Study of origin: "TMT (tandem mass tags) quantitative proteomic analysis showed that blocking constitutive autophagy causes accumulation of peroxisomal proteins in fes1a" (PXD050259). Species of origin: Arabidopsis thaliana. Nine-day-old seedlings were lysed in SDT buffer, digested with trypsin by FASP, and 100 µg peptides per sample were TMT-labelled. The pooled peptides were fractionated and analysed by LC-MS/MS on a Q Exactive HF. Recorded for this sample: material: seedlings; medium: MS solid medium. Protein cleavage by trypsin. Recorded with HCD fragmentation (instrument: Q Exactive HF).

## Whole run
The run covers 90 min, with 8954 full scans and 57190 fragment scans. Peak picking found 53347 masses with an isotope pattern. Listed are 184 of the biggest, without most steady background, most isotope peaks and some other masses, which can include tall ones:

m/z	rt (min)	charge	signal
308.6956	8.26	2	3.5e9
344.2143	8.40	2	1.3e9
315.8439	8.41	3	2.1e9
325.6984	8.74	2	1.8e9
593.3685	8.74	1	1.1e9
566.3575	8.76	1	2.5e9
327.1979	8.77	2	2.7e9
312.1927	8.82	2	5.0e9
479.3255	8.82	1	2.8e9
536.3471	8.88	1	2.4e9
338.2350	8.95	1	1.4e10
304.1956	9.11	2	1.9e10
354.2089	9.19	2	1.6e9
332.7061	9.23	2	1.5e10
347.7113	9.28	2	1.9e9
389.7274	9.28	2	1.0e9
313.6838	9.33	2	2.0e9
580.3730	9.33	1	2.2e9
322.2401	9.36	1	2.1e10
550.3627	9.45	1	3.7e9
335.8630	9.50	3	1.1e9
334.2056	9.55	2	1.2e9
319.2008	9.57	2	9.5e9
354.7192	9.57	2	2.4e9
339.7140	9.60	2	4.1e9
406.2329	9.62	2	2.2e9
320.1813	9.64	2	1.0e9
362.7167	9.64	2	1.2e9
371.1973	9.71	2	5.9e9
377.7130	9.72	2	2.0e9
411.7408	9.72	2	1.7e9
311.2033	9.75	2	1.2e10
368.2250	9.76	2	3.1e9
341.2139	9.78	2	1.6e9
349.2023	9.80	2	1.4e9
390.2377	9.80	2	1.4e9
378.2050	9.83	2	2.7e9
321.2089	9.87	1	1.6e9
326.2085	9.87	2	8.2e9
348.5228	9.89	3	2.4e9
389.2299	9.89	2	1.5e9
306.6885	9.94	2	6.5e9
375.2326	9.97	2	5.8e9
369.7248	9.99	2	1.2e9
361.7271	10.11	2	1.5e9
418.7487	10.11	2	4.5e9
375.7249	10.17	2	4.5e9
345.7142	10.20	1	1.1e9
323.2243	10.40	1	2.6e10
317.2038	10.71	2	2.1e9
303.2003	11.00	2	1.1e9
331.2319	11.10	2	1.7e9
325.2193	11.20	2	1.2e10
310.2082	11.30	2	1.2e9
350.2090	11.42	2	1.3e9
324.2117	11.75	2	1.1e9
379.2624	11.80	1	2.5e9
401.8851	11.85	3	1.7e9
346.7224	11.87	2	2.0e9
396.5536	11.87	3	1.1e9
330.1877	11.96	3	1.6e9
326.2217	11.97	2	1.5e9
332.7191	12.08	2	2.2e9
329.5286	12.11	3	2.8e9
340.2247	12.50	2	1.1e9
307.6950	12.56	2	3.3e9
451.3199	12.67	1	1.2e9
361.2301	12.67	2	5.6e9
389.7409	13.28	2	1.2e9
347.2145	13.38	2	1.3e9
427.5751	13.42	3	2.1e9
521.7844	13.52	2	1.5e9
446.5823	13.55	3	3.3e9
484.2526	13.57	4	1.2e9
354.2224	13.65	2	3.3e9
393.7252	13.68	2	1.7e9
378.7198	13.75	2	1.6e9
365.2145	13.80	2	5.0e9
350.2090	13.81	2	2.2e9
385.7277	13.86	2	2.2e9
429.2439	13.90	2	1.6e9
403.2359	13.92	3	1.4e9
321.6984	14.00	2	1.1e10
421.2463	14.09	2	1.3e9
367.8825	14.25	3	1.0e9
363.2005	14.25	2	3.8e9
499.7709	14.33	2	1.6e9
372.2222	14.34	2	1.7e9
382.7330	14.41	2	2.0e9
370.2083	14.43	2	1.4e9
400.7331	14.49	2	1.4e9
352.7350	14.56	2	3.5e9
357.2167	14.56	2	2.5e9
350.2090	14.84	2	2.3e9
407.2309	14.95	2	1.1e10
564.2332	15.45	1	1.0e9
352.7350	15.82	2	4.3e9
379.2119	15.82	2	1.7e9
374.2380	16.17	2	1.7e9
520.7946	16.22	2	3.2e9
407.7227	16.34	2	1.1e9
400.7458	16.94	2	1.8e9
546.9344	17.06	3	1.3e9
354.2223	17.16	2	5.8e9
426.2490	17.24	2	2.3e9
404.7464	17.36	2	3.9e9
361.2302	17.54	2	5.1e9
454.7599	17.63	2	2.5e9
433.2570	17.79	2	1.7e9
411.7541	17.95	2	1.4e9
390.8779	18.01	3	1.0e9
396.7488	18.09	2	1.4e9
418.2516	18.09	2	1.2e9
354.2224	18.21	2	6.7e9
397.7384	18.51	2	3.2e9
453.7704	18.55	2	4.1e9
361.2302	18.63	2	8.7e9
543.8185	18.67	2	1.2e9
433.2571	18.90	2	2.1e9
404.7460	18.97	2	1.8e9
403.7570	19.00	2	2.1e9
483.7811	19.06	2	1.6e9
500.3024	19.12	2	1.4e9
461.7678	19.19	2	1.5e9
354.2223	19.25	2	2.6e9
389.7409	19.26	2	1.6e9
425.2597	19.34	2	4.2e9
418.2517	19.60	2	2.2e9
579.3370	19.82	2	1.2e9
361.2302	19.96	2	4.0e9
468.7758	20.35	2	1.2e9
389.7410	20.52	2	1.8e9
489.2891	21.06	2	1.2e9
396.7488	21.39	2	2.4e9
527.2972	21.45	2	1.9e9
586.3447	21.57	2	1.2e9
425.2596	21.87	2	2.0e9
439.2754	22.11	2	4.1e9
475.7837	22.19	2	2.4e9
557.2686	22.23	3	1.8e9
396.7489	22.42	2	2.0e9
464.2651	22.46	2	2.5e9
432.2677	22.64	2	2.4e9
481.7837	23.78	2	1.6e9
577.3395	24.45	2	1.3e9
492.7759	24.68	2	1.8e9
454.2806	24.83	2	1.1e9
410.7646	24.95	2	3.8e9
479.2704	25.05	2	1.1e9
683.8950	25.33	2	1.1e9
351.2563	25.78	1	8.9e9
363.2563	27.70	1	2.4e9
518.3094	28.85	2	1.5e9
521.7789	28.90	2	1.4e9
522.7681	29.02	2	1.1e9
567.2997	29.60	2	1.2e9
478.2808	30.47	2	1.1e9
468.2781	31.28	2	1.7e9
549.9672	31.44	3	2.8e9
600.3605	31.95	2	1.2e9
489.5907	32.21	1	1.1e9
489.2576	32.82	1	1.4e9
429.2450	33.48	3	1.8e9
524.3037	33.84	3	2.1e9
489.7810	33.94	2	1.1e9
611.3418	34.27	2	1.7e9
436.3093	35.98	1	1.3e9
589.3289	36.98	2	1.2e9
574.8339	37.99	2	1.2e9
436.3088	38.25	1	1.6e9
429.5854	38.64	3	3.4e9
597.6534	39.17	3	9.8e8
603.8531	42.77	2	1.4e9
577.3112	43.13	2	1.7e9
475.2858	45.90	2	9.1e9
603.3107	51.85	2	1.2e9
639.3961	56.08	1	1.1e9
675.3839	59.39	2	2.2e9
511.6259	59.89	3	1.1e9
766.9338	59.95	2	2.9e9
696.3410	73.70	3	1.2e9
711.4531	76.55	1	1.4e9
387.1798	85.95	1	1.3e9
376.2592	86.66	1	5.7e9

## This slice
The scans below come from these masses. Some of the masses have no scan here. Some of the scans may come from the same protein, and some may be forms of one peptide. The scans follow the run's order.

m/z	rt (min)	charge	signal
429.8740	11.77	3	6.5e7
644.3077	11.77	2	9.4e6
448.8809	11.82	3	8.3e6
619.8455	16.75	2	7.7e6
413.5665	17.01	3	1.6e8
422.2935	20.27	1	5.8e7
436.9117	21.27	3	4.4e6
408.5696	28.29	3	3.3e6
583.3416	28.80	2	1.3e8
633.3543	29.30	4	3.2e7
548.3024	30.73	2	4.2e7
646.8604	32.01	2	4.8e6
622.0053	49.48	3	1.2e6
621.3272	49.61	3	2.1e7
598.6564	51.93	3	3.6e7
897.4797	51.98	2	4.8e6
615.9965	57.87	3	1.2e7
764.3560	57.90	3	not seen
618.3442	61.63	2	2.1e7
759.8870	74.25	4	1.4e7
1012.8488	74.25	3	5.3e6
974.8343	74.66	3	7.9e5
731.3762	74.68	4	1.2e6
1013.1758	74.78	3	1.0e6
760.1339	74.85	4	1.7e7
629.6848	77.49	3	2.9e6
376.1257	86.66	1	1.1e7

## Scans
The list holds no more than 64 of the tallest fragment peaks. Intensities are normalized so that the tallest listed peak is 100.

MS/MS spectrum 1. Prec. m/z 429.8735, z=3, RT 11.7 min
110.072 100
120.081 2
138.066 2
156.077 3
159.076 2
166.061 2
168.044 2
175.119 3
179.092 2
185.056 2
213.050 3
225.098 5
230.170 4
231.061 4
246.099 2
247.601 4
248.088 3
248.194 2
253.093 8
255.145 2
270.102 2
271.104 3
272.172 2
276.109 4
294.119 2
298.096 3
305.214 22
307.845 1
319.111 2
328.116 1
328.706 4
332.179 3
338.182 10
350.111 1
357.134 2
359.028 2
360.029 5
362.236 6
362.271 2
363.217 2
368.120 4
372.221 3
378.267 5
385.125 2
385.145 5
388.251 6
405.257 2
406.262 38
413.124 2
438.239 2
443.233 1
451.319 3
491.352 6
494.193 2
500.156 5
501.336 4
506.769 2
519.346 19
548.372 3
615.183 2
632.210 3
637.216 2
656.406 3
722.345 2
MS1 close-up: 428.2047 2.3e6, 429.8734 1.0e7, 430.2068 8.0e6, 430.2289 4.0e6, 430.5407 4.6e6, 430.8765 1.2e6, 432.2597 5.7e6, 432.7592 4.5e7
Sequence: [+304.2071]-TIHSC[+57.0215]HDN - very high
Interpreted peaks: 110.072: Imm-H; 225.098: int HS; 231.061: y2-NH3+; 248.088: y2+; 253.093: int HD; 270.102: int C[+57.0215]H-CO; 298.096: int C[+57.0215]H; 305.214: whole tag; 328.706: b3++; 338.182: int IHS; 363.217: b4-H2O++; 368.120: y3-NH3+; 372.221: b4++; 378.267: a1+; 385.145: y3+; 406.262: b1+; 413.124: int C[+57.0215]HD; 443.233: b5-H2O++; 491.352: a2+; 500.156: int SC[+57.0215]HD; 501.336: b2-H2O+; 519.346: b2+; 615.183: y5-NH3+; 632.210: y5+; 656.406: b3+

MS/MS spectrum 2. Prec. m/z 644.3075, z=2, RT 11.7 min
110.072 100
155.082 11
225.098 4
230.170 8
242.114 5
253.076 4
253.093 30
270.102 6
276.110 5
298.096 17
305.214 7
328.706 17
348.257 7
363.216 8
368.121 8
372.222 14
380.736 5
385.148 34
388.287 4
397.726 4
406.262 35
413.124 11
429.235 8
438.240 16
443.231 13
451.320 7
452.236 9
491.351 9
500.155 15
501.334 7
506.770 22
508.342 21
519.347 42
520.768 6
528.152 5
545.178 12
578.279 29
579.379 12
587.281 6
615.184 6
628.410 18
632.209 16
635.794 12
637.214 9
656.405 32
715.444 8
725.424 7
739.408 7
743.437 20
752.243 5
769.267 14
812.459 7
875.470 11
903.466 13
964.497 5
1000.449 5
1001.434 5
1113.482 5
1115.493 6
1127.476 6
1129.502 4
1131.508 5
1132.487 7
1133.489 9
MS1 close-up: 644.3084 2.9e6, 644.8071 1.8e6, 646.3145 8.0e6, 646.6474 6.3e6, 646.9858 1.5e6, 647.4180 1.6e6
Same neutral mass as scan 1, at another charge and at about the same time. Recurring here: scan 1's b1+, b2+, b3+, b4++, y3+ and y5+.
Sequence: [+304.2071]-TIHSC[+57.0215]HDN - very high
Interpreted peaks: 110.072: Imm-H; 225.098: int HS; 253.093: int HD; 270.102: int C[+57.0215]H-CO; 298.096: int C[+57.0215]H; 305.214: whole tag; 363.216: b4-H2O++; 368.121: y3-NH3+; 372.222: b4++; 385.148: y3+; 406.262: b1+; 413.124: int C[+57.0215]HD; 443.231: b5-H2O++; 452.236: b5++; 491.351: a2+; 500.155: int SC[+57.0215]HD; 501.334: b2-H2O+; 519.347: b2+; 520.768: b6++; 528.152: y4-NH3+; 545.178: y4+; 578.279: b7++; 615.184: y5-NH3+; 628.410: a3+; 632.209: y5+; 635.794: parent-NH3++; 656.405: b3+; 715.444: a4+; 725.424: b4-H2O+; 743.437: b4+; 752.243: y6-NH3+; 769.267: y6+; 875.470: a5+; 903.466: b5+

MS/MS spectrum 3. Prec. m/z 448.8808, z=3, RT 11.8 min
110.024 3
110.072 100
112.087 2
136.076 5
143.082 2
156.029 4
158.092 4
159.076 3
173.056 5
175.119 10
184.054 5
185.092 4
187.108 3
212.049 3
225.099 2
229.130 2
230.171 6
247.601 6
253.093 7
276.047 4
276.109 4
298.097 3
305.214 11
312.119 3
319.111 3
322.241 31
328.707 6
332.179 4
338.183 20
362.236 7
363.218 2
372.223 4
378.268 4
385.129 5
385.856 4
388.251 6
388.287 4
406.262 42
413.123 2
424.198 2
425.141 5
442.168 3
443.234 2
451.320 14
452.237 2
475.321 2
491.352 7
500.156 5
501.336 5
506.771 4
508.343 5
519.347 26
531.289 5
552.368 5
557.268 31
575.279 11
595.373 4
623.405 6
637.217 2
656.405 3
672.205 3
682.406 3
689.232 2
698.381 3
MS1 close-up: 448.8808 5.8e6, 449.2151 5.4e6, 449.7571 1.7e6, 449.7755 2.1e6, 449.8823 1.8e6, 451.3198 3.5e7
Relative to scan 2, this peptide measures about 57.02 Da heavier. The peaks in common include that scan's b1+, b2+, b3+, b4++ and b5++. Moved by the same mass: scan 2's y3+ to 442.168 (y4+ here), y5+ to 689.232 (y6+ here).
Sequence: [+304.2071]-TIHSC[+57.0215]HDNG - high
Interpreted peaks: 110.072: Imm-H; 173.056: y2-NH3+; 225.099: int HS; 253.093: int HD; 298.097: int C[+57.0215]H; 305.214: whole tag; 328.707: b3++; 338.183: int IHS; 363.218: b4-H2O++; 372.223: b4++; 378.268: a1+; 385.129: int HSC[+57.0215]; 406.262: b1+; 413.123: int C[+57.0215]HD; 425.141: y4-NH3+; 442.168: y4+; 443.234: b5-H2O++; 452.237: b5++; 491.352: a2+; 500.156: int SC[+57.0215]HD; 501.336: b2-H2O+; 519.347: b2+; 656.405: b3+; 672.205: y6-NH3+; 689.232: y6+

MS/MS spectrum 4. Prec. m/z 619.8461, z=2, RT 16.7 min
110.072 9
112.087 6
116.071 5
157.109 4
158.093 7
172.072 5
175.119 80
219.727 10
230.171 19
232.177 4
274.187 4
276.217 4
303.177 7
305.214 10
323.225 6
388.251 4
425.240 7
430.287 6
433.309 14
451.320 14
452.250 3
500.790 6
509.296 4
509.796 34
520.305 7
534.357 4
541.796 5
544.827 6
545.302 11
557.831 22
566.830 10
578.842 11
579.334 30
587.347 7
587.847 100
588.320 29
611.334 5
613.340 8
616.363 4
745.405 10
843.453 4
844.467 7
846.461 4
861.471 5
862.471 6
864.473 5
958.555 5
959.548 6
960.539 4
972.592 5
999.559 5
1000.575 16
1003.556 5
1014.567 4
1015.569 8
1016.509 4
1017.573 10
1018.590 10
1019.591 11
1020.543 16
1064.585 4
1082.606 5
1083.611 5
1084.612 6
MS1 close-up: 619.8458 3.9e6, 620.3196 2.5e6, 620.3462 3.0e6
Sequence: [+304.2071]-M[+15.9949]VEEVRR - high
Interpreted peaks: 112.087: Imm-R-NH3; 157.109: y1-H2O+; 158.093: y1-NH3+; 175.119: y1+; 305.214: whole tag; 430.287: y3+; 452.250: b1+; 587.847: parent-CH4SO++; 611.334: parent-NH3++; 616.363: b3-CH4SO+; 745.405: b4-CH4SO+; 1000.575: b6-CH4SO+; 1064.585: b6+

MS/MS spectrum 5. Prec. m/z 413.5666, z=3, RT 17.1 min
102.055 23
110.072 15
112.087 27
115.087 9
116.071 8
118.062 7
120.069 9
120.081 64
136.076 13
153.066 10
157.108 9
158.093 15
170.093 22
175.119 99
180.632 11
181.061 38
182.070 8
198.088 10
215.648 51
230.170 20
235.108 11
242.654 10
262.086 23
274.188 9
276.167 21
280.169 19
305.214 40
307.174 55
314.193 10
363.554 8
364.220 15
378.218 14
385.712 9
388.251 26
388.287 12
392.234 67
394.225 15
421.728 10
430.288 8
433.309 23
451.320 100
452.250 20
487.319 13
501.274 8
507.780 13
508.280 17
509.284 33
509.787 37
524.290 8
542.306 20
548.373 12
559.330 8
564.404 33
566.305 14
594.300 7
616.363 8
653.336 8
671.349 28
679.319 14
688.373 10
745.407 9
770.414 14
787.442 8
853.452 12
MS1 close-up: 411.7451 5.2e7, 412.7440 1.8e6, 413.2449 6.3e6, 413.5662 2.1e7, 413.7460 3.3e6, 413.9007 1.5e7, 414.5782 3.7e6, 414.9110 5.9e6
Same neutral mass as scan 4, in a different charge state and at about the same time. The peaks in common include that scan's b1+, y1+ and y3+.
Sequence: [+304.2071]-M[+15.9949]VEEVRR - very high
Interpreted peaks: 102.055: Imm-E; 112.087: Imm-R-NH3; 157.108: y1-H2O+; 158.093: y1-NH3+; 175.119: y1+; 215.648: y3++; 280.169: y4++; 305.214: whole tag; 314.193: y2-NH3+; 385.712: y6-NH3++; 392.234: parent-CH4SO+++; 394.225: y6++; 430.288: y3+; 452.250: b1+; 487.319: b2-CH4SO+; 542.306: y4-NH3+; 559.330: y4+; 616.363: b3-CH4SO+; 671.349: y5-NH3+; 688.373: y5+; 745.407: b4-CH4SO+; 770.414: y6-NH3+; 787.442: y6+

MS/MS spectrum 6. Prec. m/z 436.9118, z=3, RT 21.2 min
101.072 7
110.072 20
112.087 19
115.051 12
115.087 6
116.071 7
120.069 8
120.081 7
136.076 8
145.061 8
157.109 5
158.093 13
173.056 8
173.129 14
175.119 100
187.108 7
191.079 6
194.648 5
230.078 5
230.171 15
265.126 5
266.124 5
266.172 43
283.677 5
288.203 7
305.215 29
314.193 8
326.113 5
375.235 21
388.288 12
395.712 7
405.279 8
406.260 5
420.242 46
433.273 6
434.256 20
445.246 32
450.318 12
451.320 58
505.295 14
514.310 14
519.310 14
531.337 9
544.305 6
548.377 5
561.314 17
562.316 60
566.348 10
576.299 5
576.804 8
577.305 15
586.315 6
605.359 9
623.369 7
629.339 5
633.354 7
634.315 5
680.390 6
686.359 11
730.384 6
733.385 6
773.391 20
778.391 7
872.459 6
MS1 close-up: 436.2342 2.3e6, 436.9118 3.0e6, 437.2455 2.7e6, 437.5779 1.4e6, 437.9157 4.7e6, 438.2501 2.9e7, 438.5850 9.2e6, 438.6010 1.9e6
Sequence: [+304.2071]-DVSGDSIRR - very high
Interpreted peaks: 112.087: Imm-R-NH3; 157.109: y1-H2O+; 158.093: y1-NH3+; 175.119: y1+; 266.172: y4++; 305.215: whole tag; 314.193: y2-NH3+; 395.712: y7++; 420.242: b1+; 445.246: y8++; 514.310: y4-NH3+; 519.310: b2+; 531.337: y4+; 629.339: y5-NH3+; 686.359: y6-NH3+; 773.391: y7-NH3+; 778.391: b5+; 872.459: y8-NH3+

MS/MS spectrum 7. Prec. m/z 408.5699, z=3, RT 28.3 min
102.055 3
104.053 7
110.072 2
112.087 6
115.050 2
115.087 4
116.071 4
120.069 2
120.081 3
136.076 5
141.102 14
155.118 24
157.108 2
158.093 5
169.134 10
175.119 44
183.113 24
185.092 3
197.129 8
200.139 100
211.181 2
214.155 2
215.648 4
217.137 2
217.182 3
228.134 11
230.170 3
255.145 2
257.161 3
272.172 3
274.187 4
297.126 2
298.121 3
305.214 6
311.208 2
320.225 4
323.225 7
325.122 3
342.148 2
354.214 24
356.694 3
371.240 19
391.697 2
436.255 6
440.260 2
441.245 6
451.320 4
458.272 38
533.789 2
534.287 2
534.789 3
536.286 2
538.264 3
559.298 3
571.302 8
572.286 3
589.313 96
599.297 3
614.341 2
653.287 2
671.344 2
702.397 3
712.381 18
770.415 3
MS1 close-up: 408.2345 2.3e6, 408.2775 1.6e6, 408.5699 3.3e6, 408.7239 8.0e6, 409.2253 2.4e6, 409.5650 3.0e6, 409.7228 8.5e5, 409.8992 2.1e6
Sequence: none found

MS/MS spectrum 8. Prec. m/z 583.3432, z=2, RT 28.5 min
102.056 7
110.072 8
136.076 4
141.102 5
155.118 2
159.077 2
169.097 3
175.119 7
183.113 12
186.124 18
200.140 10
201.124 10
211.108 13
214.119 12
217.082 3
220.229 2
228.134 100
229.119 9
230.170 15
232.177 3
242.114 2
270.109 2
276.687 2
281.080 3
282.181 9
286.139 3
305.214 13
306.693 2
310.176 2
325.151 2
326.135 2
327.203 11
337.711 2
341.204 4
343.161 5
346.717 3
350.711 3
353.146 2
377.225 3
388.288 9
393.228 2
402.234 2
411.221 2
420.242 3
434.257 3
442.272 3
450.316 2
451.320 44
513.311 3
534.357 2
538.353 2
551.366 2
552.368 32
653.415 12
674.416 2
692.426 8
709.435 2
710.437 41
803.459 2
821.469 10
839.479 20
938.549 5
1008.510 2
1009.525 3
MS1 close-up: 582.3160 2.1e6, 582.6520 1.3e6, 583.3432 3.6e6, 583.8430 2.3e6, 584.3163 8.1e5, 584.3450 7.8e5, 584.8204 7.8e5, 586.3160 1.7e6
Sequence: INVEGTTK[+304.2071] - very high
Interpreted peaks: 102.056: Imm-E; 159.077: int GT; 186.124: int NV-CO; 200.140: a2+; 201.124: int VE-CO; 211.108: b2-NH3+; 214.119: int NV; 228.134: b2+; 229.119: int VE; 286.139: int VEG; 305.214: whole tag; 310.176: b3-NH3+; 325.151: int NVE-H2O; 327.203: b3+; 343.161: int NVE; 346.717: y4-H2O++; 420.242: y5++; 451.320: y1+; 534.357: y2-H2O+; 552.368: y2+; 653.415: y3+; 692.426: y4-H2O+; 710.437: y4+; 821.469: y5-H2O+; 839.479: y5+; 938.549: y6+

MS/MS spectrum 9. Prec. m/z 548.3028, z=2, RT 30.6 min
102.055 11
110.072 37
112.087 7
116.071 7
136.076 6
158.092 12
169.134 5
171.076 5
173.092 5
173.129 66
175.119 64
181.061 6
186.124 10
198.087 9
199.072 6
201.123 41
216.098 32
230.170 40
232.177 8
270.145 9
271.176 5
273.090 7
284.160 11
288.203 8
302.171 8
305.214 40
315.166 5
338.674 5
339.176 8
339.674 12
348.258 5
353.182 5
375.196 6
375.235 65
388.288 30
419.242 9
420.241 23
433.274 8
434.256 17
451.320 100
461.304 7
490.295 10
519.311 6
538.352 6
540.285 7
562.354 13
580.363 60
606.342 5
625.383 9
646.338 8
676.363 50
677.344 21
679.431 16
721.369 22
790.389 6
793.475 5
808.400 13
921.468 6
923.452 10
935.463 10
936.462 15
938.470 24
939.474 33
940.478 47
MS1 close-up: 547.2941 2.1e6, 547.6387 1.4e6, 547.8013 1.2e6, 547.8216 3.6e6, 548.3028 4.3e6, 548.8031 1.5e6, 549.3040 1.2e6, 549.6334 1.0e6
Sequence: [+304.2071]-DVSDSIR - very high
Interpreted peaks: 112.087: Imm-R-NH3; 158.092: y1-NH3+; 175.119: y1+; 271.176: y2-NH3+; 288.203: y2+; 305.214: whole tag; 375.235: y3+; 420.241: b1+; 519.311: b2+; 606.342: b3+; 676.363: y6+; 721.369: b4+; 790.389: b5-H2O+; 808.400: b5+

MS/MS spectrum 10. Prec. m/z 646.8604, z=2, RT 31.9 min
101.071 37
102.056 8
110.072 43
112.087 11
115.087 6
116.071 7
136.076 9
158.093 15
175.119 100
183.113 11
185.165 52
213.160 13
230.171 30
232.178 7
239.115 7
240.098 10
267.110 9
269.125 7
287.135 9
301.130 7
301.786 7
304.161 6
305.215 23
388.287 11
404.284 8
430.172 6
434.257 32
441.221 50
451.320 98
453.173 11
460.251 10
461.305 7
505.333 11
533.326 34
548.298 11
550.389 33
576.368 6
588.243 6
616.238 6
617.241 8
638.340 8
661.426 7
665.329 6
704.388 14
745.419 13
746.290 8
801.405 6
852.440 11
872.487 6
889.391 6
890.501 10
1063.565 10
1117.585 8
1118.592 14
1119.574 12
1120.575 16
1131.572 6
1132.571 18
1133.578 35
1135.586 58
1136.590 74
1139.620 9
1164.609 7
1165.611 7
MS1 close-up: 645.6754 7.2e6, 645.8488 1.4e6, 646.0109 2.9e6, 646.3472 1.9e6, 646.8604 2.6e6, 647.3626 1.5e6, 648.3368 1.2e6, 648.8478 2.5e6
Sequence: [+304.2071]-NEVGVSVER - very high
Interpreted peaks: 102.056: Imm-E; 112.087: Imm-R-NH3; 158.093: y1-NH3+; 175.119: y1+; 287.135: y2-NH3+; 304.161: y2+; 305.215: whole tag; 548.298: b2+; 638.340: parent-NH3++; 704.388: b4+; 745.419: y7+; 872.487: b6-H2O+; 1118.592: b8+

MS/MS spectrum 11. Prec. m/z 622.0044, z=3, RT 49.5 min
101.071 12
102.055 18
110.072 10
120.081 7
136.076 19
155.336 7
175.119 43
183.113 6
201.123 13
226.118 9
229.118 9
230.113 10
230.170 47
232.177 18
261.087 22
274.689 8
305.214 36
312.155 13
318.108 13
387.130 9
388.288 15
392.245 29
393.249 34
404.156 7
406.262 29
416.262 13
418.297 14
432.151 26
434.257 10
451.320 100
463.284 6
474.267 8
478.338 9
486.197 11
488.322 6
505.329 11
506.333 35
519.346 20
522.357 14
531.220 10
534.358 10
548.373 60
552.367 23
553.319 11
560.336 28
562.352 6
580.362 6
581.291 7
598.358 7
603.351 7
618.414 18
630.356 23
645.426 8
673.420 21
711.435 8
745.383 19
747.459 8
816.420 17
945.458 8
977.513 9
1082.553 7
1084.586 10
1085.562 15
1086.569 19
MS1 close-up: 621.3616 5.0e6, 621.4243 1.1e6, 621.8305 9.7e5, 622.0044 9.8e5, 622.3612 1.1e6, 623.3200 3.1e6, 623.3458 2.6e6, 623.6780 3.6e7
Sequence: [+304.2071]-LTVEDDADM[+15.9949]TK[+304.2071] at M+2 - high
Interpreted peaks: 102.055: Imm-E; 305.214: whole tag; 418.297: b1+; 451.320: y1+; 519.346: b2+; 534.358: y2-H2O+; 552.367: y2+; 618.414: b3+; 747.459: b4+; 977.513: b6+

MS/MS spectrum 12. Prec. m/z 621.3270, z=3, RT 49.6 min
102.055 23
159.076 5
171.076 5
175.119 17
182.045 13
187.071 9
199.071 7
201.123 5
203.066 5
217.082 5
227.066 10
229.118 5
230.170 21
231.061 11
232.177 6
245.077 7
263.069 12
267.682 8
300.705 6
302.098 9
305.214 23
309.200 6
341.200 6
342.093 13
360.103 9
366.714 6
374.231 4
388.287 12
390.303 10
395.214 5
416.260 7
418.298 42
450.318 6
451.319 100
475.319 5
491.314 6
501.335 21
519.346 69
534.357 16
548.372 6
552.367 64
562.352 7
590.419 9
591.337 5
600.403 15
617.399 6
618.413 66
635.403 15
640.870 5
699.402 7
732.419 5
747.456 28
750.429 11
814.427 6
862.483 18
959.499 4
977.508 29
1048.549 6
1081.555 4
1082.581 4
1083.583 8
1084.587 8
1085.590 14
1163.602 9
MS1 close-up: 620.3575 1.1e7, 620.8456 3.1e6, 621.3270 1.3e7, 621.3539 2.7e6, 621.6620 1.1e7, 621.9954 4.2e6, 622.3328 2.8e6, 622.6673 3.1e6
Sequence: [+304.2071]-LTVEDDADM[+15.9949]TK[+304.2071] - very high
Interpreted peaks: 102.055: Imm-E; 159.076: int DA-CO; 187.071: int DA; 201.123: int TV; 203.066: int DD-CO; 217.082: int ED-CO; 227.066: int ED-H2O; 229.118: int VE; 231.061: int DD; 245.077: int ED; 263.069: int DM[+15.9949]; 267.682: y2-H2O++; 302.098: int DDA; 305.214: whole tag; 341.200: y3-H2O++; 342.093: int EDD-H2O; 360.103: int EDD; 390.303: a1+; 418.298: b1+; 451.319: y1+; 501.335: b2-H2O+; 519.346: b2+; 534.357: y2-H2O+; 552.367: y2+; 590.419: a3+; 600.403: b3-H2O+; 618.413: b3+; 635.403: y3-CH4SO+; 699.402: y3+; 747.456: b4+; 750.429: y4-CH4SO+; 814.427: y4+; 862.483: b5+; 959.499: b6-H2O+; 977.508: b6+; 1048.549: b7+

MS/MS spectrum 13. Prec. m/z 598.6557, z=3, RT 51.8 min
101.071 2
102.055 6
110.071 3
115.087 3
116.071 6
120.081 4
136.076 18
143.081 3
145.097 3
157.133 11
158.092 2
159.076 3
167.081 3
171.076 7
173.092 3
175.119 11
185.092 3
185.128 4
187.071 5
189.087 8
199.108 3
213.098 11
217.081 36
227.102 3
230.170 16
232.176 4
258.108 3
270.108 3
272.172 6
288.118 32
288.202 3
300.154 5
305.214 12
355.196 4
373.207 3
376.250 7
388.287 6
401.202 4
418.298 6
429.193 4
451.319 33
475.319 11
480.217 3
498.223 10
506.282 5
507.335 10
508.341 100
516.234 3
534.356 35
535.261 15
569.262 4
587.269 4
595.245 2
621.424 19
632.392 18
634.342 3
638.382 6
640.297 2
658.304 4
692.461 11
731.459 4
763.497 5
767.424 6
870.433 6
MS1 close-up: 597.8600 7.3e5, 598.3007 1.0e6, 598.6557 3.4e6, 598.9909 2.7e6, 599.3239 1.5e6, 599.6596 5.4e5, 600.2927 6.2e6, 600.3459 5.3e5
Sequence: TDALDAAGNTTAAIGK[+304.2071] - very high
Interpreted peaks: 115.087: int AA-CO; 143.081: int AA; 145.097: int TA-CO; 157.133: int AL-CO; 159.076: int DA-CO; 173.092: int TA; 185.128: int AL; 187.071: int DA; 189.087: a2+; 217.081: b2+; 258.108: int DAA; 270.108: b3-H2O+; 288.118: b3+; 300.154: int DAL; 305.214: whole tag; 373.207: a4+; 401.202: b4+; 451.319: y1+; 498.223: b5-H2O+; 508.341: y2+; 516.234: b5+; 587.269: b6+; 621.424: y3+; 640.297: b7-H2O+; 658.304: b7+; 692.461: y4+; 763.497: y5+

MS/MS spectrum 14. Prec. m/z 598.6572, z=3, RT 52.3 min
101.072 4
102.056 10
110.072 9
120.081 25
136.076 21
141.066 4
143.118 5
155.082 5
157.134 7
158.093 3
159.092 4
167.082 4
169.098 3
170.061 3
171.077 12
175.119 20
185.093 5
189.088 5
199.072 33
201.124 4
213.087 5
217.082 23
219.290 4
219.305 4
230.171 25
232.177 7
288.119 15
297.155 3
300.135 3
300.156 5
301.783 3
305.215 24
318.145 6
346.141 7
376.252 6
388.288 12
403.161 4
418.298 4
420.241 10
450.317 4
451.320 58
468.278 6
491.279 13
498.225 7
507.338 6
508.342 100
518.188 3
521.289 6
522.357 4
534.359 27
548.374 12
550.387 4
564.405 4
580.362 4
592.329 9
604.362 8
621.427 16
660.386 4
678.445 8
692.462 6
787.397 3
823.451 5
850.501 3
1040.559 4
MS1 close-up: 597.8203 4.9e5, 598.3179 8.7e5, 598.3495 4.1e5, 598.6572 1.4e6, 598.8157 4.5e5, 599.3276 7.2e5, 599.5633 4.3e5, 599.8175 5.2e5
The same precursor as scan 13. The peaks in common include that scan's b2+, b3+, y1+, y2+, y3+ and y4+.
Sequence: TDALDAAGNTTAAIGK[+304.2071] - high
Interpreted peaks: 189.088: a2+; 199.072: b2-H2O+; 217.082: b2+; 288.119: b3+; 300.156: int DAL; 305.215: whole tag; 451.320: y1+; 498.225: b5-H2O+; 508.342: y2+; 621.427: y3+; 692.462: y4+

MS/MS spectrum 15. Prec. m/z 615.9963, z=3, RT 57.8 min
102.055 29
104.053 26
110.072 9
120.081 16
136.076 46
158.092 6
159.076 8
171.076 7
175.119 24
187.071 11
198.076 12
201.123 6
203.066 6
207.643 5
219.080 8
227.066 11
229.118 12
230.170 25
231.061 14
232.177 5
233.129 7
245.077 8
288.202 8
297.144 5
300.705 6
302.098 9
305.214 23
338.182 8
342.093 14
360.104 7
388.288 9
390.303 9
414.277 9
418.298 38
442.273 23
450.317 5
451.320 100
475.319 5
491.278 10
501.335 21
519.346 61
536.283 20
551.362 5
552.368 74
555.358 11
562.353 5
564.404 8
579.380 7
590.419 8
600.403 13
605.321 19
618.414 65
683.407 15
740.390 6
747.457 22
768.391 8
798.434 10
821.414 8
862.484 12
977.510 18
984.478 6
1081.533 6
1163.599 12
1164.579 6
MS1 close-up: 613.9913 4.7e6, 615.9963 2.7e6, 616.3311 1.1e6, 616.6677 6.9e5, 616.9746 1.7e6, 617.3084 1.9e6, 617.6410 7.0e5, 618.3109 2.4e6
Relative to scan 12, this peptide measures about 15.99 Da lighter. The peaks in common include that scan's b1+, b2+, b3+, b4+, b5+, b6+, y1+ and y2+. Shifted by that mass: that scan's y3+ to 683.407, y4+ to 798.434.
Sequence: [+304.2071]-LTVEDDADMTK[+304.2071] - very high
Interpreted peaks: 102.055: Imm-E; 104.053: Imm-M; 159.076: int DA-CO; 187.071: int DA; 201.123: int TV; 203.066: int DD-CO; 227.066: int ED-H2O; 229.118: int VE; 231.061: int DD; 245.077: int ED; 302.098: int DDA; 305.214: whole tag; 342.093: int EDD-H2O; 360.104: int EDD; 390.303: a1+; 418.298: b1+; 451.320: y1+; 501.335: b2-H2O+; 519.346: b2+; 552.368: y2+; 590.419: a3+; 600.403: b3-H2O+; 618.414: b3+; 683.407: y3+; 747.457: b4+; 798.434: y4+; 862.484: b5+; 977.510: b6+

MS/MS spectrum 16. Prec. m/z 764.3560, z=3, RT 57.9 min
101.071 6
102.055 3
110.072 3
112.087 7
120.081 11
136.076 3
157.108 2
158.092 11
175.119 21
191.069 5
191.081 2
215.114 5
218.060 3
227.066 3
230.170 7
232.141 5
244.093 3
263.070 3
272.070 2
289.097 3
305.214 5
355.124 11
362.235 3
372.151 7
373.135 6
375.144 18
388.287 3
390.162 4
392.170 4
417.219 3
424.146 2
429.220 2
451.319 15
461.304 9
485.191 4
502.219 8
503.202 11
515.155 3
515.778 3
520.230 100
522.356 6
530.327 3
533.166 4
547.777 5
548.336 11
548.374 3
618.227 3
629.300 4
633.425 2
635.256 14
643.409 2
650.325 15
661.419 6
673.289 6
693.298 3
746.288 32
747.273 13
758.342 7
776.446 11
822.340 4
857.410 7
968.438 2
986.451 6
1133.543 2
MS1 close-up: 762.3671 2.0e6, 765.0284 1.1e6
Sequence: [+304.2071]-GVSIDM[+15.9949]NGFEVEM[+15.9949]ENQR - very high
Interpreted peaks: 101.071: Imm-Q; 102.055: Imm-E; 112.087: Imm-R-NH3; 120.081: Imm-F; 157.108: y1-H2O+; 158.092: y1-NH3+; 175.119: y1+; 305.214: whole tag; 362.235: b1+; 372.151: int ENQ; 417.219: y3+; 461.304: b2+; 530.327: b3-H2O+; 548.336: b3+; 629.300: y5-CH4SO+; 633.425: a4+; 643.409: b4-H2O+; 661.419: b4+; 693.298: y5+; 758.342: y6-CH4SO+; 776.446: b5+; 822.340: y6+; 857.410: y7-CH4SO+; 986.451: y8-CH4SO+

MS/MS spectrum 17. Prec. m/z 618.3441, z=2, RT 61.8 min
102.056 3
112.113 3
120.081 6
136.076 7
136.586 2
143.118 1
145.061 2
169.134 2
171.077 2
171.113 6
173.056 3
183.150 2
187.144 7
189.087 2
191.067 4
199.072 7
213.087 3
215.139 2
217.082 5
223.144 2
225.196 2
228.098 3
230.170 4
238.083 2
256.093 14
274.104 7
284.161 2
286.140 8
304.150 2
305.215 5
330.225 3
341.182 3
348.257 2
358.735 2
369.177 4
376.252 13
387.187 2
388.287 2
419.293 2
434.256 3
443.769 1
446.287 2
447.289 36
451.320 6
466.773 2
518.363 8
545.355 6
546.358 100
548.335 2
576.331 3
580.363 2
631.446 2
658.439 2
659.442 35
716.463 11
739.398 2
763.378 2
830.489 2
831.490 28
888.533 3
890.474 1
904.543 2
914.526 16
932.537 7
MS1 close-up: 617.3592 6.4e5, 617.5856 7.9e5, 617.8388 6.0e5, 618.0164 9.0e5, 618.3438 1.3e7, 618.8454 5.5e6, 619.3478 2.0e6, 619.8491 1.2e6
Sequence: [+304.2071]-AAVIGDTIGD - very high
Interpreted peaks: 143.118: int AV-CO; 171.113: int AV; 173.056: y2-H2O+; 187.144: int TI-CO; 189.087: int DT-CO; 191.067: y2+; 199.072: int DT-H2O; 215.139: int TI; 217.082: int DT; 256.093: int GDT-H2O; 274.104: int GDT; 286.140: y3-H2O+; 304.150: y3+; 305.215: whole tag; 348.257: a1+; 376.252: b1+; 387.187: y4-H2O+; 419.293: a2+; 447.289: b2+; 518.363: a3+; 546.358: b3+; 631.446: a4+; 659.442: b4+; 716.463: b5+; 831.490: b6+; 904.543: a7+; 914.526: b7-H2O+; 932.537: b7+

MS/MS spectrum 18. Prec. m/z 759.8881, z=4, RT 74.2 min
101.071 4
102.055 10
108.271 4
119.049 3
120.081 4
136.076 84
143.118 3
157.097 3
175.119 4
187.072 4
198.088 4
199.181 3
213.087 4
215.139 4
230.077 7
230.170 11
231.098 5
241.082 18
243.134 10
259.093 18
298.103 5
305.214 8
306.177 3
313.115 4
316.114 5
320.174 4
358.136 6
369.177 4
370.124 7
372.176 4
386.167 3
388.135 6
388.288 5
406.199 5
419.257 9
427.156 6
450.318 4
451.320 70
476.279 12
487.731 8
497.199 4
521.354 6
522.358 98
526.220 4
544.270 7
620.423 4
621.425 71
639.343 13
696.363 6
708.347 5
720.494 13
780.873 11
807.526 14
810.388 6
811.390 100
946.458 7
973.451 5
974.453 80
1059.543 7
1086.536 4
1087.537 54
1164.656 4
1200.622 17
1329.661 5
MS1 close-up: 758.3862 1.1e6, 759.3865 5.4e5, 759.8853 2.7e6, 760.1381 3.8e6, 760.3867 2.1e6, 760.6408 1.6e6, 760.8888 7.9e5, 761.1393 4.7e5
Sequence: [+304.2071]-NGYGDYLIEEEEGVNDQSVVAK[+304.2071] - very high
Interpreted peaks: 101.071: Imm-Q; 102.055: Imm-E; 136.076: Imm-Y; 157.097: int GV; 187.072: int EG; 215.139: int IE-CO; 230.077: int ND; 231.098: int EE-CO; 241.082: int EE-H2O; 243.134: int IE; 259.093: int EE; 298.103: int EEG-H2O; 305.214: whole tag; 316.114: int EEG; 358.136: int NDQ; 370.124: int EEE-H2O; 372.176: int IEE; 386.167: int GVND; 388.135: int EEE; 419.257: b1+; 451.320: y1+; 476.279: b2+; 522.358: y2+; 621.425: y3+; 639.343: b3+; 696.363: b4+; 720.494: y4+; 807.526: y5+; 811.390: b5+; 946.458: a6+; 974.453: b6+; 1059.543: a7+; 1087.537: b7+; 1164.656: y8+; 1200.622: b8+; 1329.661: b9+

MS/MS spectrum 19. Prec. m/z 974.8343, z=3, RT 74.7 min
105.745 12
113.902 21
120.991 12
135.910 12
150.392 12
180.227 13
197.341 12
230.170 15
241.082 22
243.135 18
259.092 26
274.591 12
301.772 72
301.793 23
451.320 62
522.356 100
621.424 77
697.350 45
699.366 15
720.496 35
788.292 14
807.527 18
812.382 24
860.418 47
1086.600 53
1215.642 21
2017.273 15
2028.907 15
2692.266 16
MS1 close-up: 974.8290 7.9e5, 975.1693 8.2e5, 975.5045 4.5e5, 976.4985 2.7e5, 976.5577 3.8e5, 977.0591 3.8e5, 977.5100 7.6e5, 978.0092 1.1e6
Compared with scan 18, the neutral mass is about 114.04 Da lighter. The peaks in common include that scan's y1+, y2+, y3+, y4+ and y5+. Shifted by that mass: that scan's b5+ to 697.350 (b4+ here), b6+ to 860.418 (b5+ here), b8+ to 1086.600 (b7+ here), b9+ to 1215.642 (b8+ here).
Sequence: [+304.2071]-GYGDYLIEEEEGVNDQSVVAK[+304.2071] - high
Interpreted peaks: 241.082: int EE-H2O; 243.135: int IE; 259.092: int EE; 451.320: y1+; 522.356: y2+; 621.424: y3+; 697.350: b4+; 720.496: y4+; 807.527: y5+; 860.418: b5+; 1086.600: b7+; 1215.642: b8+

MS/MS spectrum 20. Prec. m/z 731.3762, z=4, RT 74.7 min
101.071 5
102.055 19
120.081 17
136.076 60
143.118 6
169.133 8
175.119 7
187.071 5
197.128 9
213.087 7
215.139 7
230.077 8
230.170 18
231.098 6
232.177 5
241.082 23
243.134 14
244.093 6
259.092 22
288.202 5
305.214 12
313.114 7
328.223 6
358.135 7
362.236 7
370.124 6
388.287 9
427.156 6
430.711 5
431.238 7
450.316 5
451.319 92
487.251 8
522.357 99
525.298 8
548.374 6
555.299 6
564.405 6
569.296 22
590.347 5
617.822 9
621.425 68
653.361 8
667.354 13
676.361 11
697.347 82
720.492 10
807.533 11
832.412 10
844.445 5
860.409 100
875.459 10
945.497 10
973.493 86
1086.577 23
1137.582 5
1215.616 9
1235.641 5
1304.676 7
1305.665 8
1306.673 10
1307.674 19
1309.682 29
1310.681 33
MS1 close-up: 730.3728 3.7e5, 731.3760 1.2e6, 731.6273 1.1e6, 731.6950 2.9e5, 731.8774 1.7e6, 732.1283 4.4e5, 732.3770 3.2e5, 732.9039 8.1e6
Same neutral mass as scan 19, at another charge and at about the same time. Recurring here: scan 19's b4+, b5+, b7+, b8+, y1+, y2+, y3+ and y4+.
Sequence: [+304.2071]-GYGDYLIEEEEGVNDQSVVAK[+304.2071] - very high
Interpreted peaks: 101.071: Imm-Q; 102.055: Imm-E; 136.076: Imm-Y; 187.071: int EG; 215.139: int IE-CO; 230.077: int ND; 231.098: int EE-CO; 241.082: int EE-H2O; 243.134: int IE; 244.093: int DQ; 259.092: int EE; 305.214: whole tag; 358.135: int NDQ; 362.236: b1+; 451.319: y1+; 522.357: y2+; 525.298: b2+; 621.425: y3+; 697.347: b4+; 720.492: y4+; 832.412: a5+; 860.409: b5+; 945.497: a6+; 973.493: b6+; 1086.577: b7+; 1215.616: b8+

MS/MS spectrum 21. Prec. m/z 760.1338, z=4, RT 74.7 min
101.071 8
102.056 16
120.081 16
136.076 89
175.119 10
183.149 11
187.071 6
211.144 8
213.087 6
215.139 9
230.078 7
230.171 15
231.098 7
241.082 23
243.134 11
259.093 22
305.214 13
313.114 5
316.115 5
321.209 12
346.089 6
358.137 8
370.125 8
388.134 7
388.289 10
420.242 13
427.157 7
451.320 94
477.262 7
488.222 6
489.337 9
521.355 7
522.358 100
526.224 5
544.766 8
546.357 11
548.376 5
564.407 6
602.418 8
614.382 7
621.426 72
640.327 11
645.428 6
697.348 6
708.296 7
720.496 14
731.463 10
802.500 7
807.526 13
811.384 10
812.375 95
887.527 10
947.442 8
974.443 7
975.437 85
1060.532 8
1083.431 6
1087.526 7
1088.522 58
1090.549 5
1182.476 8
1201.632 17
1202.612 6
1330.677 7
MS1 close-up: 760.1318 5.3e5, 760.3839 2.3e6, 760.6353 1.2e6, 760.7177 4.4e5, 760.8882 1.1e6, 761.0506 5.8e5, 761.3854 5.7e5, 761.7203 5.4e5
Relative to scan 18, the neutral mass is about 0.98 Da heavier. Recurring here: scan 18's y1+, y2+, y3+, y4+ and y5+. Moved by the same mass: that scan's b1+ to 420.242, b2+ to 477.262, b3+ to 640.327, b4+ to 697.348, b5+ to 812.375.
Sequence: [+304.2071]-N[+0.9840]GYGDYLIEEEEGVNDQSVVAK[+304.2071] - very high
Interpreted peaks: 101.071: Imm-Q; 102.056: Imm-E; 136.076: Imm-Y; 187.071: int EG; 215.139: int IE-CO; 230.078: int ND; 231.098: int EE-CO; 241.082: int EE-H2O; 243.134: int IE; 259.093: int EE; 305.214: whole tag; 316.115: int EEG; 358.137: int NDQ; 370.125: int EEE-H2O; 388.134: int EEE; 420.242: b1+; 451.320: y1+; 477.262: b2+; 522.358: y2+; 621.426: y3+; 640.327: b3+; 697.348: b4+; 720.496: y4+; 807.526: y5+; 812.375: b5+; 947.442: a6+; 975.437: b6+; 1060.532: a7+; 1088.522: b7+

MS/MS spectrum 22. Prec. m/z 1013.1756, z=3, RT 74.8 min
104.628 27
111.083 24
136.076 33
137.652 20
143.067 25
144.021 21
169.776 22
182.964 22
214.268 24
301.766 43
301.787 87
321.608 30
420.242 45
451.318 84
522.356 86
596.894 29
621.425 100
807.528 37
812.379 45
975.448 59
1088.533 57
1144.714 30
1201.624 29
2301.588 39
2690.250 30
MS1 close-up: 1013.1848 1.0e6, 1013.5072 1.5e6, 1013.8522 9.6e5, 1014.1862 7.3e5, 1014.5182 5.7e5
Same neutral mass as scan 21, in a different charge state and at about the same time. Shared peaks include that scan's b1+, b5+, b6+, b7+, y1+, y2+, y3+ and y5+.
Sequence: [+304.2071]-N[+0.9840]GYGDYLIEEEEGVNDQSVVAK[+304.2071] - high
Interpreted peaks: 136.076: Imm-Y; 420.242: b1+; 451.318: y1+; 522.356: y2+; 621.425: y3+; 807.528: y5+; 812.379: b5+; 975.448: b6+; 1088.533: b7+; 1201.624: b8+

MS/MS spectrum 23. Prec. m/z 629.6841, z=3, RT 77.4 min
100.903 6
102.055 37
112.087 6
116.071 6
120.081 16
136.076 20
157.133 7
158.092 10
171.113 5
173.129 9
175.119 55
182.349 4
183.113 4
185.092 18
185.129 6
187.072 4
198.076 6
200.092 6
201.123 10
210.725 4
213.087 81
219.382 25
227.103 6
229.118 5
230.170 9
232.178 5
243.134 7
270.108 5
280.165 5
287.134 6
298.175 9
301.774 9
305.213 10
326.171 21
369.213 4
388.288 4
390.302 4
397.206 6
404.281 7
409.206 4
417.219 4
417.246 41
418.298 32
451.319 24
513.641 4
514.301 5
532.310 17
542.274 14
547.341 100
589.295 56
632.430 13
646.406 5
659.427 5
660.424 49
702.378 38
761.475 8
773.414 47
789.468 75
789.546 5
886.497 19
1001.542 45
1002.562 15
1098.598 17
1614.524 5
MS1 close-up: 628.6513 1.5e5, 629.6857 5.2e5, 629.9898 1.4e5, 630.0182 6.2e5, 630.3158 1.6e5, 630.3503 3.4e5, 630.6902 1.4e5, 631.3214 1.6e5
Sequence: [+304.2071]-LEIEPDIALGDLER - very high
Interpreted peaks: 102.055: Imm-E; 112.087: Imm-R-NH3; 157.133: int IA-CO; 158.092: y1-NH3+; 171.113: int LG; 175.119: y1+; 185.092: int PD-CO; 185.129: int IA; 201.123: int DI-CO; 213.087: int PD; 227.103: int EP; 229.118: int DI; 243.134: int EI; 287.134: y2-NH3+; 305.213: whole tag; 326.171: int PDI; 390.302: a1+; 397.206: int PDIA; 417.246: y3+; 418.298: b1+; 547.341: b2+; 589.295: y5+; 632.430: a3+; 660.424: b3+; 702.378: y6+; 761.475: a4+; 773.414: y7+; 789.468: b4+; 886.497: y8+; 1001.542: b6+

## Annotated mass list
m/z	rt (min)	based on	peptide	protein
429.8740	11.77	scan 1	[+304.2071]-TIHSC[+57.0215]HDN	hypothetical protein (A0A7G2F8W7)
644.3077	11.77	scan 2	[+304.2071]-TIHSC[+57.0215]HDN	hypothetical protein (A0A7G2F8W7)
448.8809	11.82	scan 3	[+304.2071]-TIHSC[+57.0215]HDNG	hypothetical protein (A0A7G2F8W7)
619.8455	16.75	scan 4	[+304.2071]-M[+15.9949]VEEVRR	AVP1
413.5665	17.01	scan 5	[+304.2071]-M[+15.9949]VEEVRR	AVP1
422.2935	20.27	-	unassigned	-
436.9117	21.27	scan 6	[+304.2071]-DVSGDSIRR	EMB86
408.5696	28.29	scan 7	unassigned	-
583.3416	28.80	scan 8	INVEGTTK[+304.2071]	KCR1
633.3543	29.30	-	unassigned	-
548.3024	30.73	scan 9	[+304.2071]-DVSDSIR	KCR1
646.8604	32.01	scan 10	[+304.2071]-NEVGVSVER	EMB86
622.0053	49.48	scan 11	[+304.2071]-LTVEDDADM[+15.9949]TK[+304.2071] at M+2	EMB86
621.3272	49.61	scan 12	[+304.2071]-LTVEDDADM[+15.9949]TK[+304.2071]	EMB86
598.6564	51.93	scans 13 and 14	TDALDAAGNTTAAIGK[+304.2071]	AVP1
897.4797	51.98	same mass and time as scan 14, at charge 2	TDALDAAGNTTAAIGK[+304.2071]	AVP1
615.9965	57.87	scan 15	[+304.2071]-LTVEDDADMTK[+304.2071]	EMB86
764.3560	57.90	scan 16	[+304.2071]-GVSIDM[+15.9949]NGFEVEM[+15.9949]ENQR	EMB86
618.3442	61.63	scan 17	[+304.2071]-AAVIGDTIGD	AVP1
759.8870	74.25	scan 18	[+304.2071]-NGYGDYLIEEEEGVNDQSVVAK[+304.2071]	AVP1
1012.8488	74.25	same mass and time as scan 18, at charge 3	[+304.2071]-NGYGDYLIEEEEGVNDQSVVAK[+304.2071]	AVP1
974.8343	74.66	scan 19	[+304.2071]-GYGDYLIEEEEGVNDQSVVAK[+304.2071]	AVP1
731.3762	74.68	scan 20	[+304.2071]-GYGDYLIEEEEGVNDQSVVAK[+304.2071]	AVP1
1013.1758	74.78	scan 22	[+304.2071]-N[+0.9840]GYGDYLIEEEEGVNDQSVVAK[+304.2071]	AVP1
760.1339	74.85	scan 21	[+304.2071]-N[+0.9840]GYGDYLIEEEEGVNDQSVVAK[+304.2071]	AVP1
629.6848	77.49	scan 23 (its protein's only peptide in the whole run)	[+304.2071]-LEIEPDIALGDLER	VHA-a1 (rests on one peptide)
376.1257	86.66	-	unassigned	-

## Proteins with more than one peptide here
- Scans 1, 2 and 3: 2 peptides of hypothetical protein (AT9943_LOCUS19608, A0A7G2F8W7). These scans cover residues 144-152 of its 810 residues.
- Scans 4, 5, 13, 14, 17, 18, 19, 20, 21 and 22: 5 peptides of Pyrophosphate-energized vacuolar membrane proton pump 1 (AVP1, P31414). These scans cover residues 56-77, 530-545, 608-614 and 722-731 of its 770 residues.
- Scans 6, 10, 11, 12, 15 and 16: 4 peptides of Alanine--tRNA ligase, chloroplastic/mitochondrial (EMB86, Q9FFC7). These scans cover residues 77-85, 213-221, 498-514 and 526-536 of its 978 residues.
- Scans 8 and 9: 2 peptides of Very-long-chain 3-oxoacyl-CoA reductase 1 (KCR1, Q8L9C4). These scans cover residues 90-96 and 162-169 of its 318 residues.